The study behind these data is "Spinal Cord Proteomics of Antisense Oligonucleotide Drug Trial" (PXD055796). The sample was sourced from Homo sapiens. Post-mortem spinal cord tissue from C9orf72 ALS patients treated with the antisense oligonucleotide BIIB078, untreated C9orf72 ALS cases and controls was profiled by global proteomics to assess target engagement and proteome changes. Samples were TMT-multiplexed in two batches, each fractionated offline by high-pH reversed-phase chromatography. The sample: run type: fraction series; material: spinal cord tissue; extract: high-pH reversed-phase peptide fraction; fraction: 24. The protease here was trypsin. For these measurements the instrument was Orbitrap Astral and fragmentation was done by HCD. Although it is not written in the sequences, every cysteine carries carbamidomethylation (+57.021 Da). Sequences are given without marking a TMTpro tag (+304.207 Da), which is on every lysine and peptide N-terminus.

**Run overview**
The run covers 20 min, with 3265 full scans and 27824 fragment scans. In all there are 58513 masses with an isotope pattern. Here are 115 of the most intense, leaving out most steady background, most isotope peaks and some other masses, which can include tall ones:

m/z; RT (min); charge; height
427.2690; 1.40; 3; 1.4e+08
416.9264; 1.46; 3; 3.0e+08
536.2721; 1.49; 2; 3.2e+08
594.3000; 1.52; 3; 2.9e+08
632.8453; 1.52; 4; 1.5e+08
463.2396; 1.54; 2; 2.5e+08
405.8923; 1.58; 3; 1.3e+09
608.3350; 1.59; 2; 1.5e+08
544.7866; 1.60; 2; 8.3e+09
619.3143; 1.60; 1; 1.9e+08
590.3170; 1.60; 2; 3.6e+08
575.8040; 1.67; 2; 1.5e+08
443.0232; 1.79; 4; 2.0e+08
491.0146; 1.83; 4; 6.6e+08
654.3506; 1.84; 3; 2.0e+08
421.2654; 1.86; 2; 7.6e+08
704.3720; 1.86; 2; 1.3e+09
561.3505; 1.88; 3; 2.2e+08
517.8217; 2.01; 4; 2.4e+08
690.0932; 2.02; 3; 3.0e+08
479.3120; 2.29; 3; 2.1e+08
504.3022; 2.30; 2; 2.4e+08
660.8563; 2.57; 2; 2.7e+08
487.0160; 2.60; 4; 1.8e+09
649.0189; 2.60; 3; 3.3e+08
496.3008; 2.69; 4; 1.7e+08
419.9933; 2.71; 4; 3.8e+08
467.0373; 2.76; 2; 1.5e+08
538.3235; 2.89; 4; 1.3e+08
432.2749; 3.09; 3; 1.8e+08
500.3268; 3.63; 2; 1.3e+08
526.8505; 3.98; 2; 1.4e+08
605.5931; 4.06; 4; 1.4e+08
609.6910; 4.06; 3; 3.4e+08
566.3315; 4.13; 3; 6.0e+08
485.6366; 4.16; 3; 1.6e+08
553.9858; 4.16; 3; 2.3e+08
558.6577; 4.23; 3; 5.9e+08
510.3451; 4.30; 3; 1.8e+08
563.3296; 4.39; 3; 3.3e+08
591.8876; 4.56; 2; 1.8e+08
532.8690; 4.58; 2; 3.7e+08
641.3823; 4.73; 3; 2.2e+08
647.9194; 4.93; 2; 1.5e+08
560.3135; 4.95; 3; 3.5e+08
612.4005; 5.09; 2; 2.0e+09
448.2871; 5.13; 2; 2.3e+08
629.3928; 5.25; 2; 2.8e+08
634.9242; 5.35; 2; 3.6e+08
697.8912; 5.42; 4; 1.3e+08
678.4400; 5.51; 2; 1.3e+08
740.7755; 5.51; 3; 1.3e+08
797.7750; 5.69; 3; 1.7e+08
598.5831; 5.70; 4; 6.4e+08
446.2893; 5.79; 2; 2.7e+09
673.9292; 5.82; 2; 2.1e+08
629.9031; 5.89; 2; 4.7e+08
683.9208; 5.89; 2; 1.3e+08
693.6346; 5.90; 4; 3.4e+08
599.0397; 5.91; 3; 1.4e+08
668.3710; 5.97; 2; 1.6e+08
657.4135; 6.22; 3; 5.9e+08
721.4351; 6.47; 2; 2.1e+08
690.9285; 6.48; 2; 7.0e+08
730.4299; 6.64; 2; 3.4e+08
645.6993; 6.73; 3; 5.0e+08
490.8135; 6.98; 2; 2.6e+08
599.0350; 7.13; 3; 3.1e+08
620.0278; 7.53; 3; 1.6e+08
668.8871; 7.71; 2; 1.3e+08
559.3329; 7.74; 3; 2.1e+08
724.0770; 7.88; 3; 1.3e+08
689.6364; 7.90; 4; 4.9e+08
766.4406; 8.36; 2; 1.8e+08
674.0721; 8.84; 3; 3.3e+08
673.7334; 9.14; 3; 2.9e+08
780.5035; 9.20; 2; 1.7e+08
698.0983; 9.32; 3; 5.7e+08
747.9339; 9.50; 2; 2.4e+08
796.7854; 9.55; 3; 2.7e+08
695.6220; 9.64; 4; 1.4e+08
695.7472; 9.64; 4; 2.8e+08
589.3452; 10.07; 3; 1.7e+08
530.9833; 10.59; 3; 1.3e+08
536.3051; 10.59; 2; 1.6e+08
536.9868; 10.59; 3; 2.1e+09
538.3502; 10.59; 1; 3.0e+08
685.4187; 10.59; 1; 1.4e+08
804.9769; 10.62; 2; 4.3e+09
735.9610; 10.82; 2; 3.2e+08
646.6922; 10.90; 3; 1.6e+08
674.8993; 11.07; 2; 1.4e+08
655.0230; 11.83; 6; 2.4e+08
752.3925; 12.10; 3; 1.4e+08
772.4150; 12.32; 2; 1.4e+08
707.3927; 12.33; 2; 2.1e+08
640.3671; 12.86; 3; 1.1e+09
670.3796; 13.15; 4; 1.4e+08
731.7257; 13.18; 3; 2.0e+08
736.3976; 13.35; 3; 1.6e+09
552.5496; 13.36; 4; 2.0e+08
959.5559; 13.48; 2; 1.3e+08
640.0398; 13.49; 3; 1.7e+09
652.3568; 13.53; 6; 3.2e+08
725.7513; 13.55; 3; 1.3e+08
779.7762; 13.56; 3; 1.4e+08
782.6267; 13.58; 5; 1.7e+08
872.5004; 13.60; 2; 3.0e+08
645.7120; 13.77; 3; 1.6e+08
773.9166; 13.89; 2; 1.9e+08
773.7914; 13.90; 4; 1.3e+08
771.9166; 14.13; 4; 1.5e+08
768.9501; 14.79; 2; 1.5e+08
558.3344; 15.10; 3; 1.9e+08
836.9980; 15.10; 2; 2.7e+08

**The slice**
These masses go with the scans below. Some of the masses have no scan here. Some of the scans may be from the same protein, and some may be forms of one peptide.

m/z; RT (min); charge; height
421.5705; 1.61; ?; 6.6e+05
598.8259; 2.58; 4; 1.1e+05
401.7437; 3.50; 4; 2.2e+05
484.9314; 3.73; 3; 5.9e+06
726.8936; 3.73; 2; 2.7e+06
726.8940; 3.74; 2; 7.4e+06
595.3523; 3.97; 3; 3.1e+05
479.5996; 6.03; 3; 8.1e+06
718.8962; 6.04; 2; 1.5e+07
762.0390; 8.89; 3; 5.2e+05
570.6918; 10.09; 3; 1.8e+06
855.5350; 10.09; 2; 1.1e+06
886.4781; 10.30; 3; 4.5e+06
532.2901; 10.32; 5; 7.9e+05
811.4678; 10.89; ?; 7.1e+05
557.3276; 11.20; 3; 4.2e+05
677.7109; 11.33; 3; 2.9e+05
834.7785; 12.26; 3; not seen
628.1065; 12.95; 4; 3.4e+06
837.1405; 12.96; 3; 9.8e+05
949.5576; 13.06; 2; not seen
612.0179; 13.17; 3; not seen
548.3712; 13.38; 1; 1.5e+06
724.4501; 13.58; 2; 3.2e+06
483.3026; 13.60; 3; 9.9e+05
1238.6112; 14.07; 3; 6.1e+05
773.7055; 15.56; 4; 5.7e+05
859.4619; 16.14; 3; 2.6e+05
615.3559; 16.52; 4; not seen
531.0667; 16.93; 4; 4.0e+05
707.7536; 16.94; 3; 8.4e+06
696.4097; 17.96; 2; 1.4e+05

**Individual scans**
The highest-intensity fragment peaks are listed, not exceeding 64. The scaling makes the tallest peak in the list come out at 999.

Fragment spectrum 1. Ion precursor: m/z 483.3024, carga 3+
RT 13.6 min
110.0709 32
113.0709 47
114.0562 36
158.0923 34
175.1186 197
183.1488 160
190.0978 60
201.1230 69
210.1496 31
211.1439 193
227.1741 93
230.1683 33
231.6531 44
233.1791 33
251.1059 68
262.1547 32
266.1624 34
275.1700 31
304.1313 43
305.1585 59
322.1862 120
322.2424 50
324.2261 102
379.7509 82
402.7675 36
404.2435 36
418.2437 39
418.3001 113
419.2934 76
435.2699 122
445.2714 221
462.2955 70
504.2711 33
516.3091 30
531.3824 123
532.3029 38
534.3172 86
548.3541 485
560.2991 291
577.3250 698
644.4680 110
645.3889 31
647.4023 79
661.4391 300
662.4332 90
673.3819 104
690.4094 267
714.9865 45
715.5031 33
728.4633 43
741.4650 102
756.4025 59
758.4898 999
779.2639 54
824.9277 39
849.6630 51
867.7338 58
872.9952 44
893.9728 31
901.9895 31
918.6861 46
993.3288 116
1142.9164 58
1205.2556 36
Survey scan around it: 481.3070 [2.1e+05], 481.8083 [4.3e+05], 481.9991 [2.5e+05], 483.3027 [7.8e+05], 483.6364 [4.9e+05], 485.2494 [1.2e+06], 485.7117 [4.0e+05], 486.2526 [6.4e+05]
Assigned peaks:
158.0923	y1-17
175.1186	y1
183.1488	LP-28 internal
211.1439	LP internal
227.1741	LL internal
231.6531	b1^2+
305.1585	y2-17
322.1862	y2
324.2261	LPL internal
379.7509	y6^2+
418.2437	y3-17
435.2699	y3
462.2955	b1
548.3541	y4
560.2991	b2-17
577.3250	b2
661.4391	y5
673.3819	b3-17
690.4094	b3
741.4650	y6-17
758.4898	y6
Call: R[Deamidated]DLPLLLFR (prob. 90%)

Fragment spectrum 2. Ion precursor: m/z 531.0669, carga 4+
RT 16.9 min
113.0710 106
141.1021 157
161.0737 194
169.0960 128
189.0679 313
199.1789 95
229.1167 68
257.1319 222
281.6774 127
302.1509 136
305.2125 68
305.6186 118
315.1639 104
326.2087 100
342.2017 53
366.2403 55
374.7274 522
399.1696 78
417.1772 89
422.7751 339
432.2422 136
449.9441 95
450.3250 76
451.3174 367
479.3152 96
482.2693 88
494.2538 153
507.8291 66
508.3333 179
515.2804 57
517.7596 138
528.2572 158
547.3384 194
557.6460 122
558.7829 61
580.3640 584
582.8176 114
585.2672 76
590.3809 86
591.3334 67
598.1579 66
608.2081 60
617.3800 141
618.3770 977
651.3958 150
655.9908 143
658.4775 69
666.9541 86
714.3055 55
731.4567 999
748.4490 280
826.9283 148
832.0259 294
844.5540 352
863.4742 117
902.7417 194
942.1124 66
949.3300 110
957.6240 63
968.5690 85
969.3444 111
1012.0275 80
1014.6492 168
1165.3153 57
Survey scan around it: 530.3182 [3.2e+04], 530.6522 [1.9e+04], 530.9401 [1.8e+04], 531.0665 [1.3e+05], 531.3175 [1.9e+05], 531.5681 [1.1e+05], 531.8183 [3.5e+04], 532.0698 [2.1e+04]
Assigned peaks:
141.1021	PA-28 internal
161.0737	GM-28 internal
169.0960	PA internal
189.0679	GM internal
229.1167	LD internal
281.6774	y2-18^2+
302.1509	LGM internal
305.2125	intact tag
374.7274	y4^2+
417.1772	GMLD internal
432.2422	y5^2+
451.3174	y1
547.3384	b2
580.3640	y2
582.8176	y8^2+
590.3809	a3
618.3770	b3
651.3958	y3
731.4567	b4
748.4490	y4
844.5540	b5
863.4742	y5
957.6240	b6
1014.6492	b7
Call: ELAILLGMLDPAEK (prob. 99%)

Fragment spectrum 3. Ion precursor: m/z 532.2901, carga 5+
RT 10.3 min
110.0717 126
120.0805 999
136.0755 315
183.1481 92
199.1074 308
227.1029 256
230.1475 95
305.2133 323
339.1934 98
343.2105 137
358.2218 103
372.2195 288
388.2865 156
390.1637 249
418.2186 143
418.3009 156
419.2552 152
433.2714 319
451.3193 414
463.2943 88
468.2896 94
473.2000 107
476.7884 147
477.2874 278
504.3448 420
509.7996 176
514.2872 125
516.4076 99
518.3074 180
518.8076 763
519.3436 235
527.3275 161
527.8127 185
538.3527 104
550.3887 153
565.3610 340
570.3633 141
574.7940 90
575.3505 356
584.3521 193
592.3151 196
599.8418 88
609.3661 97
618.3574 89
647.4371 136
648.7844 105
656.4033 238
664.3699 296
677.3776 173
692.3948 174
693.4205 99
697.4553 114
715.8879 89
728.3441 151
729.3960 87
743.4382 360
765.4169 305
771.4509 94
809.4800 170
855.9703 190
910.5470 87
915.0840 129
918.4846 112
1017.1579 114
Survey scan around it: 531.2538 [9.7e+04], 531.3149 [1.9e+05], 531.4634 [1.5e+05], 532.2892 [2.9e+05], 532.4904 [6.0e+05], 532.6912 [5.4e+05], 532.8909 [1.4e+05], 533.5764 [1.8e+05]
Assigned peaks:
110.0717	imm. H
120.0805	imm. F
136.0755	imm. Y
199.1074	PE-28 internal
227.1029	PE internal
305.2133	intact tag
372.2195	b4^2+
390.1637	PEY internal
418.3009	b1
451.3193	y1
468.2896	b6-18^2+
477.2874	b6^2+
518.8076	b7-18^2+
519.3436	b2
527.8127	b7^2+
565.3610	y2
575.3505	b8-18^2+
584.3521	b8^2+
592.3151	y8^2+
656.4033	b3
664.3699	b9^2+
693.4205	y4
743.4382	b4
Call: ITHSPLTICFPEYTGANK (prob. 99%)

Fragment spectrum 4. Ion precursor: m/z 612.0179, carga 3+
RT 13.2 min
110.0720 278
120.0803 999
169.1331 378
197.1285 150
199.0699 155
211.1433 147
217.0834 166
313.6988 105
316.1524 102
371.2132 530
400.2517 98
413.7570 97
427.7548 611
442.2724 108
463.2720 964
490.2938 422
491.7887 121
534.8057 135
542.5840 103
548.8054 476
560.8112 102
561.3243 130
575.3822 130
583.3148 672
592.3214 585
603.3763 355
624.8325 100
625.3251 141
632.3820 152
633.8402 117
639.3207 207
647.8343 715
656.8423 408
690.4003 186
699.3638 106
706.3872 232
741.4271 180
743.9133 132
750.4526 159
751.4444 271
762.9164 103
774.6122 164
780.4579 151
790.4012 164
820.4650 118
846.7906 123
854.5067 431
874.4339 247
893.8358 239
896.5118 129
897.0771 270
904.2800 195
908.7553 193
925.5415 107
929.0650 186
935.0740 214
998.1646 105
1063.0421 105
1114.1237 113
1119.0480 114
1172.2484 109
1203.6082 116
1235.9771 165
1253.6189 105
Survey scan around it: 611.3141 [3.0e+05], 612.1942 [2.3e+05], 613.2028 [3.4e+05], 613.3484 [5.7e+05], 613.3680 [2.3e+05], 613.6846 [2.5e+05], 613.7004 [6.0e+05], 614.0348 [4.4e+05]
Assigned peaks: none
Call: unassigned

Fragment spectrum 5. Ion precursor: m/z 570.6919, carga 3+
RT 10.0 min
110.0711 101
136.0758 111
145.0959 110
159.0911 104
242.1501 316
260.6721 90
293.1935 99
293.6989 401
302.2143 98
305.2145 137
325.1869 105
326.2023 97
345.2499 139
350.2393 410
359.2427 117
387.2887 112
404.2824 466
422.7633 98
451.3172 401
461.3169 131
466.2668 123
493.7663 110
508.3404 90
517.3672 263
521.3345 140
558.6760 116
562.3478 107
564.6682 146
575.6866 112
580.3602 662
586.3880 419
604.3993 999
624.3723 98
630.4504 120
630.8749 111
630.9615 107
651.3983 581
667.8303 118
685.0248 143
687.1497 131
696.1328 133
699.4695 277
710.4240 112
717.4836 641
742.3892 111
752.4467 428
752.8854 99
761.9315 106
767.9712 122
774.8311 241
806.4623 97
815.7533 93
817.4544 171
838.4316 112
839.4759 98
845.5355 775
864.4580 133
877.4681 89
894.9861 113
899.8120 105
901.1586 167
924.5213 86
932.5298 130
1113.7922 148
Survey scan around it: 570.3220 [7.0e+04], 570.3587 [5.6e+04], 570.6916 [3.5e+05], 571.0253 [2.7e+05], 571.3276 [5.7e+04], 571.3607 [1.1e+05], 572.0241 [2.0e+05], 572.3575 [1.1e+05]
Assigned peaks:
242.1501	LQ internal
305.2145	intact tag
326.2023	y3^2+
404.2824	b1
451.3172	y1
517.3672	b2
562.3478	y2-18
580.3602	y2
586.3880	b3-18
604.3993	b3
651.3983	y3
699.4695	b4-18
717.4836	b4
752.4467	y4
845.5355	b5
Call: VISLQLTAEK (prob. 99%)

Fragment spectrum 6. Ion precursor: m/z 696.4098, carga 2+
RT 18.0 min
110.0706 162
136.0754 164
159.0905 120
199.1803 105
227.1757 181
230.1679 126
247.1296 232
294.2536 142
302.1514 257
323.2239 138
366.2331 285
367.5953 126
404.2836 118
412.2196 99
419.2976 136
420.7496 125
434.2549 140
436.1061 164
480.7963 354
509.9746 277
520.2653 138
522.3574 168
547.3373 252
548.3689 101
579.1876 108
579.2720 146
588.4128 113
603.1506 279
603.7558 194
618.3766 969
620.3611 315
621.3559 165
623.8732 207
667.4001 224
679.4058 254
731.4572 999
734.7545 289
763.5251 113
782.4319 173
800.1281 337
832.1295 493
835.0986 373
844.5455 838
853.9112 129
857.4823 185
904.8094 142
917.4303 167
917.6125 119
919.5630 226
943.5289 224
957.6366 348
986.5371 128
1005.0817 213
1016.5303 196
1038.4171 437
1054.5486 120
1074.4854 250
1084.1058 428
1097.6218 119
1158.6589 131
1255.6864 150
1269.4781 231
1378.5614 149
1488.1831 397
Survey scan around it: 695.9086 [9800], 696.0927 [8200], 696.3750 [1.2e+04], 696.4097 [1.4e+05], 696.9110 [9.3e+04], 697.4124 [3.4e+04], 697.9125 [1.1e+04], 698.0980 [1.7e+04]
Against scan 2, this peptide measures about 729.43 Da lighter. The peaks in common include scan 2's b2, b3, b4, b5 and b6.
Assigned peaks:
247.1296	y2
302.1514	LGM internal
434.2549	b1
547.3373	b2
618.3766	b3
731.4572	b4
844.5455	b5
957.6366	b6
Call: ELAILLGMLD (prob. 99%)

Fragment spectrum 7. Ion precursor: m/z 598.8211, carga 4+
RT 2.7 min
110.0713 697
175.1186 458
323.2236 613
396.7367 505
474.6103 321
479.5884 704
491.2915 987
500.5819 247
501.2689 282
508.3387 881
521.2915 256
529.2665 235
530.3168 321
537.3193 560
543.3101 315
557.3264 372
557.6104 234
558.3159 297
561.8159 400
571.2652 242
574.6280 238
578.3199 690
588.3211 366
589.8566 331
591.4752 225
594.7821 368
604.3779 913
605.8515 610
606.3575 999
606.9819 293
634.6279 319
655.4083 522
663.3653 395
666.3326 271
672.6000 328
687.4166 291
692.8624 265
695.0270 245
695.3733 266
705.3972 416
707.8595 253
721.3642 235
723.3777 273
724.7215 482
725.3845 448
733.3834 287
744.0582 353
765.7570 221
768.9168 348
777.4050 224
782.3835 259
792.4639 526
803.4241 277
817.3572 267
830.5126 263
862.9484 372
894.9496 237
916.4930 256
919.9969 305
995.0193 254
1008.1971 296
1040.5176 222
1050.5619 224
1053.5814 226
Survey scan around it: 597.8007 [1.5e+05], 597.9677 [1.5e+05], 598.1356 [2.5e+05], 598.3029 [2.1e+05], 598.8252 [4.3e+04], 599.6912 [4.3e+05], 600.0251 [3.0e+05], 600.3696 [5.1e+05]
Assigned peaks:
110.0713	imm. H
491.2915	b1
508.3387	y2
537.3193	y7^2+
604.3779	b2
605.8515	y8^2+
663.3653	y9^2+
687.4166	b3-18
792.4639	b4
830.5126	y5
862.9484	y13-64^2+
894.9496	y13^2+
Call: WLTSM[Oxidation]QDHSRPPQGK (prob. 99%)

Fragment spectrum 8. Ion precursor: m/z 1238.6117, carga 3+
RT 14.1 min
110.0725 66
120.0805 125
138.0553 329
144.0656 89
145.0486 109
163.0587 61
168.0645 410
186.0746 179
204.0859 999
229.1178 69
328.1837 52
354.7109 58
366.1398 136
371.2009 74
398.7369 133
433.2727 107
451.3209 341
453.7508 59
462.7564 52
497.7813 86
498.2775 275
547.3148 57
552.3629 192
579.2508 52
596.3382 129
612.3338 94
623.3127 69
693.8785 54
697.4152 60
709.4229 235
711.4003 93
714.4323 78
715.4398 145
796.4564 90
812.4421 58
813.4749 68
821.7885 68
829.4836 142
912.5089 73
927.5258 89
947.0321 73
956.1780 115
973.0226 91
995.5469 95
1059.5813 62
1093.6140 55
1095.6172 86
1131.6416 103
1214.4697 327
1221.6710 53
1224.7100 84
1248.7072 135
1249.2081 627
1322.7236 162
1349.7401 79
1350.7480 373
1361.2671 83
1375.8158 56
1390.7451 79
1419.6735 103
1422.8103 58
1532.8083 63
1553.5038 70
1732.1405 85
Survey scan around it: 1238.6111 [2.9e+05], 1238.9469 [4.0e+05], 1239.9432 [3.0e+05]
Assigned peaks:
120.0805	imm. F
138.0553	ox HexNAc fragment
144.0656	ox HexNAc fragment
168.0645	ox HexNAc-2H2O
186.0746	ox HexNAc-H2O
204.0859	ox HexNAc
229.1178	VE internal
366.1398	ox HexHexNAc
433.2727	b1
451.3209	y1
552.3629	y2
596.3382	b2
697.4152	y3-18
709.4229	b3
715.4398	y3
796.4564	b4
812.4421	y4-17
829.4836	y4
995.5469	b6
1248.7072	Y0^2+
1249.2081	Y0^2+ isotope
1322.7236	b9
1532.8083	Y3^2+
Call: QYLSQAVVEVFVN[Glycan:HexNAc2Hex5]YTK selected as M+1 (prob. 90%)

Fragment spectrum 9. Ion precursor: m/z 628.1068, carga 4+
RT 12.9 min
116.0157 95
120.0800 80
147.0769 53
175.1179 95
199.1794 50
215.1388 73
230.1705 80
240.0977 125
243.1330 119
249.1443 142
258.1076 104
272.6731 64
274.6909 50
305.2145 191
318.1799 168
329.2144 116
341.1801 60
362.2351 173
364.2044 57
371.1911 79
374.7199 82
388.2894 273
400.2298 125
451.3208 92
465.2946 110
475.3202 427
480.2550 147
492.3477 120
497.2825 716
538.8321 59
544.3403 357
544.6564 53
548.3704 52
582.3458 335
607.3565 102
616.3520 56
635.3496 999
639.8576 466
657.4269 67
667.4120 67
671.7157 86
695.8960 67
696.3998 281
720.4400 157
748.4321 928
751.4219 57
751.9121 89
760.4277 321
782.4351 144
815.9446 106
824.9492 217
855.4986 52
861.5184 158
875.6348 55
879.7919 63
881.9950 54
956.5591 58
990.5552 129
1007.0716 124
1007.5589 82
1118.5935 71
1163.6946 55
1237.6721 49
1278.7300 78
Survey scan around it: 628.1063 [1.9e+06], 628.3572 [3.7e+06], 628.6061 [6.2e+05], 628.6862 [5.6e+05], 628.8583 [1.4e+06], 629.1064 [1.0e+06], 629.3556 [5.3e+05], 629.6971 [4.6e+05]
Assigned peaks:
120.0800	imm. F
175.1179	y1
215.1388	LE-28 internal
240.0977	EQ-18 internal
243.1330	LE internal
249.1443	y4^2+
258.1076	EQ internal
305.2145	intact tag
362.2351	b1
371.1911	LEQ internal
400.2298	y3
465.2946	y5^2+
475.3202	b2
480.2550	y4-17
497.2825	y4
538.8321	y6^2+
582.3458	y7^2+
607.3565	a3
635.3496	b3
639.8576	y8^2+
667.4120	SFK internal
696.3998	y9^2+
720.4400	a4
748.4321	b4
751.4219	y10-18^2+
751.9121	y10-17^2+
760.4277	y10^2+
782.4351	DSFK internal
815.9446	y11-18^2+
824.9492	y11^2+
861.5184	b5
990.5552	b6
1007.0716	b12^2+
1163.6946	y7
Call: GLCLLEQIDSFKPPQR (prob. 99%)

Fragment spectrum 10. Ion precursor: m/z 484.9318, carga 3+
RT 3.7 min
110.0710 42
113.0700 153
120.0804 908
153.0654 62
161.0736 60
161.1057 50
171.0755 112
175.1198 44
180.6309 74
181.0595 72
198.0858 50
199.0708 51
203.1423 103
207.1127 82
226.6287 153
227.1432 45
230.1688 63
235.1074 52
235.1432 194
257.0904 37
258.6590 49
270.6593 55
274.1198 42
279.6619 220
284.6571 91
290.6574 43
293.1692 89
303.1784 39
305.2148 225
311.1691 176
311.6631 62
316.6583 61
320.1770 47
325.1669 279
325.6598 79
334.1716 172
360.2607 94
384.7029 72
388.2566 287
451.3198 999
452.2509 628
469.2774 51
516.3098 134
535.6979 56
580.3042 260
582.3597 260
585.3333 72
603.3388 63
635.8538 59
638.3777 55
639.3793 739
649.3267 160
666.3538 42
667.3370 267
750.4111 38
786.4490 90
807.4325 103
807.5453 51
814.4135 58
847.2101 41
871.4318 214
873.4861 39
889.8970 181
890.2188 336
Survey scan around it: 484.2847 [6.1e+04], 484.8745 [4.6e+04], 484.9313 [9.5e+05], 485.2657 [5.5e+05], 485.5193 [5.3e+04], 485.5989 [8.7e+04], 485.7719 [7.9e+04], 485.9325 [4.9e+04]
Assigned peaks:
120.0804	imm. F
207.1127	SF-28 internal
235.1074	SF internal
305.2148	intact tag
451.3198	y1
452.2509	b1
516.3098	b2-64
580.3042	b2
582.3597	y2
603.3388	b3-64
639.3793	y3
649.3267	b3-18
667.3370	b3
750.4111	b4-64
786.4490	y4
807.4325	b5-64
814.4135	b4
871.4318	b5
873.4861	y5
Call: M[Oxidation]QSFGMK (prob. 99%)

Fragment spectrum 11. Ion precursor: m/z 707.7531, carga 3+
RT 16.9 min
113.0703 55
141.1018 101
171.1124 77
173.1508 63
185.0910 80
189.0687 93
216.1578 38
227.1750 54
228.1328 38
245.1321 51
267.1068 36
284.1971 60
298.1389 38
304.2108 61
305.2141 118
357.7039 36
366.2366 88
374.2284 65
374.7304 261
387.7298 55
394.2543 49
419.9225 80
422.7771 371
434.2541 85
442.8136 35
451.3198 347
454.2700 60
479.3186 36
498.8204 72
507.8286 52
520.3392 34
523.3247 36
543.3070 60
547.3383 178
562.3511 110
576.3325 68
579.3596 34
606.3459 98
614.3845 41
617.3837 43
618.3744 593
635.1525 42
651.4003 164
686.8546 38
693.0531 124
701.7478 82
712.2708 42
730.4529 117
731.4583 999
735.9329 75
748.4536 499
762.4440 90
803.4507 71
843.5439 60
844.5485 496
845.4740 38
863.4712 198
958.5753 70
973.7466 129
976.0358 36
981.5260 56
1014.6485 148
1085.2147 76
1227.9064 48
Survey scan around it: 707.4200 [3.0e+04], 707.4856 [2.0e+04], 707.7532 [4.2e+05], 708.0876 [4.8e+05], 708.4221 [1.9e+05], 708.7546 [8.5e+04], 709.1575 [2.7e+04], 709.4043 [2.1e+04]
Same neutral mass as scan 2, at another charge and at about the same time. The peaks in common include scan 2's b4, b5, b7, y1, y3, y4, y4^2+ and y5.
Assigned peaks:
171.1124	LG internal
189.0687	GM internal
227.1750	IL internal
245.1321	ML internal
284.1971	LLG internal
298.1389	PAE internal
305.2141	intact tag
374.7304	y4^2+
434.2541	b1
451.3198	y1
547.3383	b2
562.3511	y2-18
618.3744	b3
651.4003	y3
701.7478	precursor-18^3+
730.4529	y4-18
731.4583	b4
748.4536	y4
844.5485	b5
845.4740	y5-18
863.4712	y5
1014.6485	b7
Call: ELAILLGMLDPAEK (prob. 99%)

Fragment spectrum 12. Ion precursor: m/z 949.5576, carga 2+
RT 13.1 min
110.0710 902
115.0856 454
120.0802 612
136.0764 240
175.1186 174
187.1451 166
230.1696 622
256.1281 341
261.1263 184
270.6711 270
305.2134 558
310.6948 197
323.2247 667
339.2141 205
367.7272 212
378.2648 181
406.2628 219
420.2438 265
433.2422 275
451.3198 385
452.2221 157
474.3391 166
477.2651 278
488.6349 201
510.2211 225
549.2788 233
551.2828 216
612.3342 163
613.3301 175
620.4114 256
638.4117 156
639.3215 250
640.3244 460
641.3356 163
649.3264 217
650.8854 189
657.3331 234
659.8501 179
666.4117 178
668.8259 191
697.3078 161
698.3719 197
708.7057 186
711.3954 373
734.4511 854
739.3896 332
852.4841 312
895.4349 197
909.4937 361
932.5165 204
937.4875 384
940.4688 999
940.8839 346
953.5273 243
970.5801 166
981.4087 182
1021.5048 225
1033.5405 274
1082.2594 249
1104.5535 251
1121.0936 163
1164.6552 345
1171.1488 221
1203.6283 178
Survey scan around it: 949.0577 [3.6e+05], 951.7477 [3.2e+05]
Assigned peaks:
136.0764	imm. Y
305.2134	intact tag
420.2438	b1
451.3198	y1
477.2651	b2
612.3342	a3
640.3244	b3
711.3954	a4
734.4511	y3
739.3896	b4
852.4841	b5
953.5273	b6
Call: DGYVLTPLPWK selected as M+1 (prob. 99%)

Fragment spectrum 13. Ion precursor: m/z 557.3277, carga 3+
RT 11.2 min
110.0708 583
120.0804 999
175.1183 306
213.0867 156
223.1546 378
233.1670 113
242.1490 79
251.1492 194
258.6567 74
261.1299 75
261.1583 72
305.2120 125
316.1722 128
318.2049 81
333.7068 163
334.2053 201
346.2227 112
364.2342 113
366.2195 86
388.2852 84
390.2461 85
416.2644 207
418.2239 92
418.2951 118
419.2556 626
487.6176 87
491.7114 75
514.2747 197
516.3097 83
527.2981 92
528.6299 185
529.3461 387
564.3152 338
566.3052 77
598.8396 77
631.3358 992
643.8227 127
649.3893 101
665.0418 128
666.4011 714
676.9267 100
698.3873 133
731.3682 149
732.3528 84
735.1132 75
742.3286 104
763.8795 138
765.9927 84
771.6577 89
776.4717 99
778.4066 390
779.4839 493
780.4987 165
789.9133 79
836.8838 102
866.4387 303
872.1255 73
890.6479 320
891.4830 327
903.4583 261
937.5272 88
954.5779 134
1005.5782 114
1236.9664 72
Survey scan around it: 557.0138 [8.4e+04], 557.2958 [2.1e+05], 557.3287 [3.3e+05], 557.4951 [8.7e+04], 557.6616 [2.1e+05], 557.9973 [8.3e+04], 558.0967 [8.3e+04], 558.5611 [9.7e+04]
Assigned peaks:
110.0708	imm. H
120.0804	imm. F
175.1183	y1
213.0867	PD internal
223.1546	LH-28 internal
242.1490	IQ internal
251.1492	LH internal
261.1583	FL internal
305.2120	intact tag
333.7068	y5^2+
364.2342	LLH internal
390.2461	y6^2+
416.2644	y3
419.2556	b1
516.3097	b2
529.3461	y4
631.3358	b3
666.4011	y5
778.4066	b4
779.4839	y6
891.4830	b5
Call: NPDFLLHIIQR (prob. 99%)

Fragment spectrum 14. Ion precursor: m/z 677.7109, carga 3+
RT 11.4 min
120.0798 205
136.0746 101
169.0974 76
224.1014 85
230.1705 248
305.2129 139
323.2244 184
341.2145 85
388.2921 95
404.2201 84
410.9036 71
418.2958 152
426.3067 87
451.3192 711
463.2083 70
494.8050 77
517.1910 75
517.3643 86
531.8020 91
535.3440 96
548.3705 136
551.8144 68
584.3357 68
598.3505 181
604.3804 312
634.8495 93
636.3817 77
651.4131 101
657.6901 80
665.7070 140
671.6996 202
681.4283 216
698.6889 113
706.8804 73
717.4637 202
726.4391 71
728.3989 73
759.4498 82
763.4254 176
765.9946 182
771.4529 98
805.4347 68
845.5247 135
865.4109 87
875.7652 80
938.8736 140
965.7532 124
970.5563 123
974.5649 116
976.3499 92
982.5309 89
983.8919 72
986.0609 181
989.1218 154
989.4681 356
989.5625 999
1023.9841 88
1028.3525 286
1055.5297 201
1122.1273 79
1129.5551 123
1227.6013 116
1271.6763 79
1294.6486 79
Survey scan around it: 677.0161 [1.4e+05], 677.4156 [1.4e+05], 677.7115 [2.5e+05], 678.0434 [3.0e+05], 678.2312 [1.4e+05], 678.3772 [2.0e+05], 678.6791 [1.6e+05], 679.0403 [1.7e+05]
Assigned peaks:
120.0798	imm. F
305.2129	intact tag
418.2958	b1
451.3192	y1
598.3505	y2
604.3804	b2
671.6996	precursor-18^3+
681.4283	y3-64
717.4637	b3
728.3989	y3-17
845.5247	b4
974.5649	b5
982.5309	y6-18
Call: LWIQEGPSAFM[Oxidation]K (prob. 99%)

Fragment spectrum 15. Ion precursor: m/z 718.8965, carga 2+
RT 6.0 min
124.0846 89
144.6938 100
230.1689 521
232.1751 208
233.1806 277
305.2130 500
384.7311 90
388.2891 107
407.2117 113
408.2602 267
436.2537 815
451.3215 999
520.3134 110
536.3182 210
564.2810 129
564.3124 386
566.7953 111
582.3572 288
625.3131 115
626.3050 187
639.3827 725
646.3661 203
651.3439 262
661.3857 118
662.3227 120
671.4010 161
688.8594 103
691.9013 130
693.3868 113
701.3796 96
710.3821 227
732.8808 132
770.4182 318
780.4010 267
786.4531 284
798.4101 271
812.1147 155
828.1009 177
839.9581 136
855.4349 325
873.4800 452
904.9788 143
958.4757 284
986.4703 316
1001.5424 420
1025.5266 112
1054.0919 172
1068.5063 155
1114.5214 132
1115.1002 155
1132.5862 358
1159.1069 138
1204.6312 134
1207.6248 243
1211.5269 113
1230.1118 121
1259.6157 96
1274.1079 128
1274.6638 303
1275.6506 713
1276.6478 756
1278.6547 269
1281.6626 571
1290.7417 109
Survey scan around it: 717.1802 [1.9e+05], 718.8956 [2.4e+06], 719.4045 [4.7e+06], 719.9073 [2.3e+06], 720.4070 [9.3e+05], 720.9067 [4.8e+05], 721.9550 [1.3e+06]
Relative to scan 10, this peptide measures about 16.00 Da lighter. Shared peaks include scan 10's y1, y2, y3, y4 and y5. Moved by the same mass: that scan's b1 to 436.2537, b2 to 564.3124, b3 to 651.3439, b4 to 798.4101, b5 to 855.4349.
Assigned peaks:
305.2130	intact tag
408.2602	a1
436.2537	b1
451.3215	y1
536.3182	a2
564.3124	b2
582.3572	y2
639.3827	y3
651.3439	b3
710.3821	precursor-17^2+
770.4182	a4
780.4010	b4-18
786.4531	y4
798.4101	b4
855.4349	b5
873.4800	y5
958.4757	a6
986.4703	b6
1001.5424	y6
Call: MQSFGMK (prob. 99%)

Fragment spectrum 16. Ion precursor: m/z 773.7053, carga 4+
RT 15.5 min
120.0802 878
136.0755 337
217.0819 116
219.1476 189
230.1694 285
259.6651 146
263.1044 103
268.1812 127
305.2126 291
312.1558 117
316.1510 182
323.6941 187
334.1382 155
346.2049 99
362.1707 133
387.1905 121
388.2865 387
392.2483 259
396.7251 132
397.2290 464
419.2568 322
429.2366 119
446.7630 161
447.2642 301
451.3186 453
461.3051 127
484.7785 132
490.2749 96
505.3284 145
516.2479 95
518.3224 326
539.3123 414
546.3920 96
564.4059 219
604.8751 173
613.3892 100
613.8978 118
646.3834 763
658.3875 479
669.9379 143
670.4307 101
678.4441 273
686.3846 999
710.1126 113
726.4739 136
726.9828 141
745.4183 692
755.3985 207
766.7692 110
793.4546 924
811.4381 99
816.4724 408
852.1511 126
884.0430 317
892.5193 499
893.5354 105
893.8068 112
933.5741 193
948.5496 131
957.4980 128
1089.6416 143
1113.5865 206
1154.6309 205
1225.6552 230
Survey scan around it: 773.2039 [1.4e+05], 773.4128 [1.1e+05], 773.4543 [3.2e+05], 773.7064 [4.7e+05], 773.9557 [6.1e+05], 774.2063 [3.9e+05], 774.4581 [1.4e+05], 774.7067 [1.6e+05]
Assigned peaks:
120.0802	imm. F
305.2126	intact tag
316.1510	VTD internal
334.1382	FDA internal
362.1707	VFD internal
419.2568	b1
429.2366	TDVI internal
451.3186	y1
518.3224	b2
546.3920	y2-18
564.4059	y2
604.8751	y5-17^2+
613.3892	y5^2+
646.3834	b3
669.9379	y6^2+
678.4441	y3
726.4739	y7^2+
793.4546	b4
884.0430	y10^2+
892.5193	b5
933.5741	y11^2+
1154.6309	b7
1225.6552	b8
Call: NVQFVFDAVTDVIIKN[Deamidated]NLK selected as M+1 (prob. 85%)

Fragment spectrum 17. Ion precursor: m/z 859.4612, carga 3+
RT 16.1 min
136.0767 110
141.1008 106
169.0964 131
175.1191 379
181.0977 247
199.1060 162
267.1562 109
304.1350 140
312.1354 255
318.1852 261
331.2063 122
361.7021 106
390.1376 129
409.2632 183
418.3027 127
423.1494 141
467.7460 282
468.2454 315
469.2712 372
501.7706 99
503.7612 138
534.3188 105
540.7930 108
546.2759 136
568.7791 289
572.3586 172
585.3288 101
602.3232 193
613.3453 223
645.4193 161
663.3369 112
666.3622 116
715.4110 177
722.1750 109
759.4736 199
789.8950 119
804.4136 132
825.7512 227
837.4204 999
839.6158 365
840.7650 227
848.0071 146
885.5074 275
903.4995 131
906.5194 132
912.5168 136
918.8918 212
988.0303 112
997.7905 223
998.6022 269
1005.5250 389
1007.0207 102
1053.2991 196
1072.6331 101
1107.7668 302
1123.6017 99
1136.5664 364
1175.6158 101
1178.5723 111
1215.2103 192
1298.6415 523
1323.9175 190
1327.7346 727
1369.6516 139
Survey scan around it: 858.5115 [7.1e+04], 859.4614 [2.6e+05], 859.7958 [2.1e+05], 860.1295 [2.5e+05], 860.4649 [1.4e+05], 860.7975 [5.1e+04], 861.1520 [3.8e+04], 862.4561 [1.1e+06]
Assigned peaks:
175.1191	y1
331.2063	y3
534.3188	b2
602.3232	y6
715.4110	y7
837.4204	b5
885.5074	y9
998.6022	y10
1005.5250	b7
1136.5664	b8
1327.7346	y13
Call: TQTSDPAMLPTMIGLLAEAGVR (prob. 99%)

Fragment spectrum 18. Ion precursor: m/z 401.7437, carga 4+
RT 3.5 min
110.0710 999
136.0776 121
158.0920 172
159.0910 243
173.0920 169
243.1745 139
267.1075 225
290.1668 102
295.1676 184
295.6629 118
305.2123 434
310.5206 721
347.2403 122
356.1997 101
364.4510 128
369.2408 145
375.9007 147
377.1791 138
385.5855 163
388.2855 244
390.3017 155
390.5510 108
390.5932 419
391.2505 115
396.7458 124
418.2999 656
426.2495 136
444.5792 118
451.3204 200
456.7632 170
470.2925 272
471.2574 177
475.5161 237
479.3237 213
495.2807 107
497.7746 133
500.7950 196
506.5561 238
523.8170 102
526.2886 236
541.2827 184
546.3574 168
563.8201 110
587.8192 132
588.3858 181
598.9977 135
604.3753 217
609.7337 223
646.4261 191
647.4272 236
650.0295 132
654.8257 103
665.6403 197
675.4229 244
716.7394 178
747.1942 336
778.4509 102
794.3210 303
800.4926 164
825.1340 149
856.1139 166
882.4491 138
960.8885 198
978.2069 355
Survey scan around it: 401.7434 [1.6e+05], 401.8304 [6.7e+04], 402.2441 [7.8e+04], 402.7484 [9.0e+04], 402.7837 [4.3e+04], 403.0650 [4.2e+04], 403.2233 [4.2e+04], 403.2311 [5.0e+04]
Assigned peaks:
110.0710	imm. H
159.0910	imm. W
305.2123	intact tag
310.5206	y6^3+
390.3017	a1
396.7458	y5^2+
418.2999	b1
426.2495	b5-18^2+
451.3204	y1
456.7632	y6-17^2+
500.7950	y7^2+
604.3753	b2
647.4272	a3
675.4229	b3
Call: LWAHGQVGK (prob. 95%)

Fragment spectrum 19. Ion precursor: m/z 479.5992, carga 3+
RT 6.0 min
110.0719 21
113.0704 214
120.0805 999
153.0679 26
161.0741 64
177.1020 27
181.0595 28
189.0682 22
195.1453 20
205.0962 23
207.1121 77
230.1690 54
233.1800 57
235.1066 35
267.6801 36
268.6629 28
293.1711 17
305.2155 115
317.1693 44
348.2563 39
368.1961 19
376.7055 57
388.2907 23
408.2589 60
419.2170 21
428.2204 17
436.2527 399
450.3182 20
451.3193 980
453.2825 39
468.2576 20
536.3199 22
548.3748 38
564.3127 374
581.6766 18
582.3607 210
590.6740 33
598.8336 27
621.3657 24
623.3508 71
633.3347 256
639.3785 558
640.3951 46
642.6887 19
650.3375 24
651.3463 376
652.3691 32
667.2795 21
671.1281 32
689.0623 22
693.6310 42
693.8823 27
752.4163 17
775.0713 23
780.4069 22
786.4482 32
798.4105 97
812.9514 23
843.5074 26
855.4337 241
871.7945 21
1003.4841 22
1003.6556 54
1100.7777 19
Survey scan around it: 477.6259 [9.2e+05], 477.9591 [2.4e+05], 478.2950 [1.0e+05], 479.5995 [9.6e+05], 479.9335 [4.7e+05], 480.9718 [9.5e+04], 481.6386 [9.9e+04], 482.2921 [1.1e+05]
Same neutral mass as scan 15, at another charge and at about the same time. Recurring here: scan 15's b2, b3, b4, b5, y1, y2, y3 and y4.
Assigned peaks:
120.0805	imm. F
161.0741	GM-28 internal
177.1020	FG-28 internal
189.0682	GM internal
205.0962	FG internal
207.1121	SF-28 internal
235.1066	SF internal
305.2155	intact tag
408.2589	a1
436.2527	b1
451.3193	y1
536.3199	a2
564.3127	b2
582.3607	y2
621.3657	y3-18
623.3508	a3
633.3347	b3-18
639.3785	y3
651.3463	b3
780.4069	b4-18
786.4482	y4
798.4105	b4
855.4337	b5
Call: MQSFGMK (prob. 99%)

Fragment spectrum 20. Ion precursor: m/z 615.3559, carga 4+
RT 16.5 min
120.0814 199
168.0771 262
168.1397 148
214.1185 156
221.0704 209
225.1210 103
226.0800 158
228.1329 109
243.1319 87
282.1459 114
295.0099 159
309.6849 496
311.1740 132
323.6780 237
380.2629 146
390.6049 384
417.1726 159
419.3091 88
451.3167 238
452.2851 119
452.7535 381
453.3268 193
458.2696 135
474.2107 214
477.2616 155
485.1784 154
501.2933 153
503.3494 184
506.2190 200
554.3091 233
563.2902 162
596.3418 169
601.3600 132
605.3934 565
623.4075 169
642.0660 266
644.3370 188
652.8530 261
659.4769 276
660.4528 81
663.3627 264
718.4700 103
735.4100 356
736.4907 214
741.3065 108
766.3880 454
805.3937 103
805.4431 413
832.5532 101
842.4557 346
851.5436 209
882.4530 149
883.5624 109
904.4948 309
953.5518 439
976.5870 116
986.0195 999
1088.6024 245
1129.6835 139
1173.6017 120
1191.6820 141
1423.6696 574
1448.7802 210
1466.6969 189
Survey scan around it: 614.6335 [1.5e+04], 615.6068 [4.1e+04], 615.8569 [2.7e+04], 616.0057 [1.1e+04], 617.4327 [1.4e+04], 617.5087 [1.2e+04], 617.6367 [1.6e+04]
Assigned peaks:
120.0814	imm. F
451.3167	y1
477.2616	b2
605.3934	y3-18
623.4075	y3
663.3627	b4
718.4700	y4-18
736.4907	y4
805.4431	b6
883.5624	y5
904.4948	b7
953.5518	y6-17
Call: DGVSAAVISAELASFLATK (prob. 90%)

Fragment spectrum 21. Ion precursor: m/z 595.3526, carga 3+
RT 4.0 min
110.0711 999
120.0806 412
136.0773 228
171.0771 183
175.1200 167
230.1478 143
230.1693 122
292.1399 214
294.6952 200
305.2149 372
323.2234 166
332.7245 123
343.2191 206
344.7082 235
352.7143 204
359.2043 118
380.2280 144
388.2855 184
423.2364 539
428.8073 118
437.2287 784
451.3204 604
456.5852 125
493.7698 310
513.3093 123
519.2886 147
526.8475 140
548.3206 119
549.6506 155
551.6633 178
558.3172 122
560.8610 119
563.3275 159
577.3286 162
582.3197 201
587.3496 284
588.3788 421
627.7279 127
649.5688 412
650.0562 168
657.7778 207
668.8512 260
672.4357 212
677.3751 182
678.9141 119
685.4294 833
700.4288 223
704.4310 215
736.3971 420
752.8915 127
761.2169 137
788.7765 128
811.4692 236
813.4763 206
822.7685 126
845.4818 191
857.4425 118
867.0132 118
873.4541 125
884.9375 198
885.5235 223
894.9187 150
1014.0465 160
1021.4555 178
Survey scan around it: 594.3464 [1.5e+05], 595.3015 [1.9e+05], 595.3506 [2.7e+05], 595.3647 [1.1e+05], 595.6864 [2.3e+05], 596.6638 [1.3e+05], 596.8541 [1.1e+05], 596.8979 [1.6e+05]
Assigned peaks:
110.0711	imm. H
136.0773	imm. Y
292.1399	PGH internal
294.6952	y2^2+
305.2149	intact tag
343.2191	y3^2+
437.2287	b5^2+
451.3204	y1
493.7698	b6^2+
582.3197	b2
588.3788	y2
685.4294	y3
736.3971	b4
873.4541	b5
Call: YNPGHLLPHK (prob. 99%)

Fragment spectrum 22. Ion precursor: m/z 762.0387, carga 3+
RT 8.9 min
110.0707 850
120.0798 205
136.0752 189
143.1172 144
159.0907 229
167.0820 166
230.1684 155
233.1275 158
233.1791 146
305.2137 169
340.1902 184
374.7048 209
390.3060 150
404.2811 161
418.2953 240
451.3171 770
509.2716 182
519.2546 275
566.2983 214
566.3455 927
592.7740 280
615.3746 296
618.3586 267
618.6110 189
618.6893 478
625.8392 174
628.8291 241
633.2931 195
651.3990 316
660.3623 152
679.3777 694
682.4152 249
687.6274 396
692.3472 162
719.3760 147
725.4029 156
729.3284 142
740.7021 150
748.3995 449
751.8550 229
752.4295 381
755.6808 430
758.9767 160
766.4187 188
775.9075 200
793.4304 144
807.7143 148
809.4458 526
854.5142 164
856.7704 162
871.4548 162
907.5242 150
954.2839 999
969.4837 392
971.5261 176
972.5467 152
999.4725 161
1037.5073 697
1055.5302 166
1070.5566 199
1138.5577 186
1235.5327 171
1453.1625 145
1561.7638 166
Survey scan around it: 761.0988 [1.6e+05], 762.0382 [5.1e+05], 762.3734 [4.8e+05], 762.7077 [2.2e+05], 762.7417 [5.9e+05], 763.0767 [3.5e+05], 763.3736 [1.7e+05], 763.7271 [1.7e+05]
Assigned peaks:
159.0907	imm. W
305.2137	intact tag
451.3171	y1
509.2716	b2
566.2983	b3
566.3455	y2
679.3777	b4
748.3995	b5-18
752.4295	y3
766.4187	b5
809.4458	y4
969.4837	y5
1037.5073	b8-18
1055.5302	b8
1138.5577	b9-64
Call: GM[Oxidation]GLSMGTM[Oxidation]ICGWDK (prob. 98%)

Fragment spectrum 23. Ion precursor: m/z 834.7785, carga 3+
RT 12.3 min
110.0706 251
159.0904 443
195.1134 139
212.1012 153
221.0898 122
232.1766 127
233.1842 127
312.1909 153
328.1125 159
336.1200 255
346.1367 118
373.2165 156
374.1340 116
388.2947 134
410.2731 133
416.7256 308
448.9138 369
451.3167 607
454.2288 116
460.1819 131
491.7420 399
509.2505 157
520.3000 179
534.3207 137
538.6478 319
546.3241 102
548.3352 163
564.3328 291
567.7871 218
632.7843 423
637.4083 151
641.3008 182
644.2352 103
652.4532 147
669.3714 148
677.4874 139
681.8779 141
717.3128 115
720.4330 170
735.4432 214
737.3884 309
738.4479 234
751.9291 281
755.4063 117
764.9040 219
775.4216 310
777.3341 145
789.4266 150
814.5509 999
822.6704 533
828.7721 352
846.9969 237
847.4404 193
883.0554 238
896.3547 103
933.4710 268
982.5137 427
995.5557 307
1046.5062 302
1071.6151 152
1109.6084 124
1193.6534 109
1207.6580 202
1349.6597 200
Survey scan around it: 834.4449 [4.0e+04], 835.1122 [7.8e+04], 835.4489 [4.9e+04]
Assigned peaks:
159.0904	imm. W
336.1200	GYD internal
451.3167	y1
546.3241	b3-18
564.3328	b3
637.4083	y2
720.4330	y3-18
738.4479	y3
775.4216	b5
828.7721	precursor-18^3+
995.5557	y5
Call: ASTPNGYDNGIIWATWK (prob. 90%)

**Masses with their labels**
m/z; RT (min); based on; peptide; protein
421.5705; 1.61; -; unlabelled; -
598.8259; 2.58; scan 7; WLTSM[Oxidation]QDHSRPPQGK; GEMIN5
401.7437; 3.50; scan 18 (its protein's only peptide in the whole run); LWAHGQVGK; NLRC3 (rests on one peptide)
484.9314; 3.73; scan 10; M[Oxidation]QSFGMK; PHGDH
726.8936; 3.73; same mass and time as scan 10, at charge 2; M[Oxidation]QSFGMK; PHGDH
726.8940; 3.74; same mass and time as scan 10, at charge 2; M[Oxidation]QSFGMK; PHGDH
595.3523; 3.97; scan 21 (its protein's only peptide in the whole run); YNPGHLLPHK; FUCA2 (rests on one peptide)
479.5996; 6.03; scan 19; MQSFGMK; PHGDH
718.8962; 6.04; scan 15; MQSFGMK; PHGDH
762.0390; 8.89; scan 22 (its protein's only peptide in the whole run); GM[Oxidation]GLSMGTM[Oxidation]ICGWDK; PSMB5 (rests on one peptide)
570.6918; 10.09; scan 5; VISLQLTAEK; PRDX6
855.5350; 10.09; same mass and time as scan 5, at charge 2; VISLQLTAEK; PRDX6
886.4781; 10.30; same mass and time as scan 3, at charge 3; ITHSPLTICFPEYTGANK; GNAI2
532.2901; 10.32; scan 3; ITHSPLTICFPEYTGANK; GNAI2
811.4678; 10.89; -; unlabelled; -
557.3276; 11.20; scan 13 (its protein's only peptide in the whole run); NPDFLLHIIQR; INTS1 (rests on one peptide)
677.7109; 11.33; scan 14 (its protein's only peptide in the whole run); LWIQEGPSAFM[Oxidation]K; SLC25A18 (rests on one peptide)
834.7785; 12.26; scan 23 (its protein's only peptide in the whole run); ASTPNGYDNGIIWATWK; FGG (rests on one peptide)
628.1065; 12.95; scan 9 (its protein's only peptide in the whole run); GLCLLEQIDSFKPPQR; HBS1L (rests on one peptide)
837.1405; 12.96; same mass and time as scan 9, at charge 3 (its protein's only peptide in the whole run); GLCLLEQIDSFKPPQR; HBS1L (rests on one peptide)
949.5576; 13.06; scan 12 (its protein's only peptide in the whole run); DGYVLTPLPWK selected as M+1; FAM171B (rests on one peptide)
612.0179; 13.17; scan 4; unlabelled; -
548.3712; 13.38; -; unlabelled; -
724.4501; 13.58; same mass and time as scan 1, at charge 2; R[Deamidated]DLPLLLFR; PHGDH
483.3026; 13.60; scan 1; R[Deamidated]DLPLLLFR; PHGDH
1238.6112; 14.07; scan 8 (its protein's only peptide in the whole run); QYLSQAVVEVFVN[Glycan:HexNAc2Hex5]YTK selected as M+1; FAM171B (rests on one peptide)
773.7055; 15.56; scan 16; NVQFVFDAVTDVIIKN[Deamidated]NLK selected as M+1; GNAI2 (or a close relative)
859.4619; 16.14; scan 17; TQTSDPAMLPTMIGLLAEAGVR; PHGDH
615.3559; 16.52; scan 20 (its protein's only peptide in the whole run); DGVSAAVISAELASFLATK; PGM2 (rests on one peptide)
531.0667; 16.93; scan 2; ELAILLGMLDPAEK; PRDX6
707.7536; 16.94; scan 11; ELAILLGMLDPAEK; PRDX6
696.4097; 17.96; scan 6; ELAILLGMLD; PRDX6

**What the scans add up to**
- Scans 1, 10, 15, 17 and 19: 3 peptides of D-3-phosphoglycerate dehydrogenase (PHGDH, O43175). These scans cover residues 164-170 and 461-491 of its 533 residues.
- Scans 2, 5, 6 and 11: 3 peptides of Peroxiredoxin-6 (PRDX6, P30041). These scans cover residues 109-122 and 164-173 of its 224 residues.
- Scans 3 and 16: 2 peptides of Guanine nucleotide-binding protein G(i) subunit alpha-2 (GNAI2, P04899). These scans cover residues 279-296 and 332-350 of its 355 residues. 1 of the peptides could also come from a close relative.
- Scans 8 and 12: 2 peptides of Protein FAM171B (FAM171B, Q6P995). These scans cover residues 96-111 and 142-152 of its 826 residues.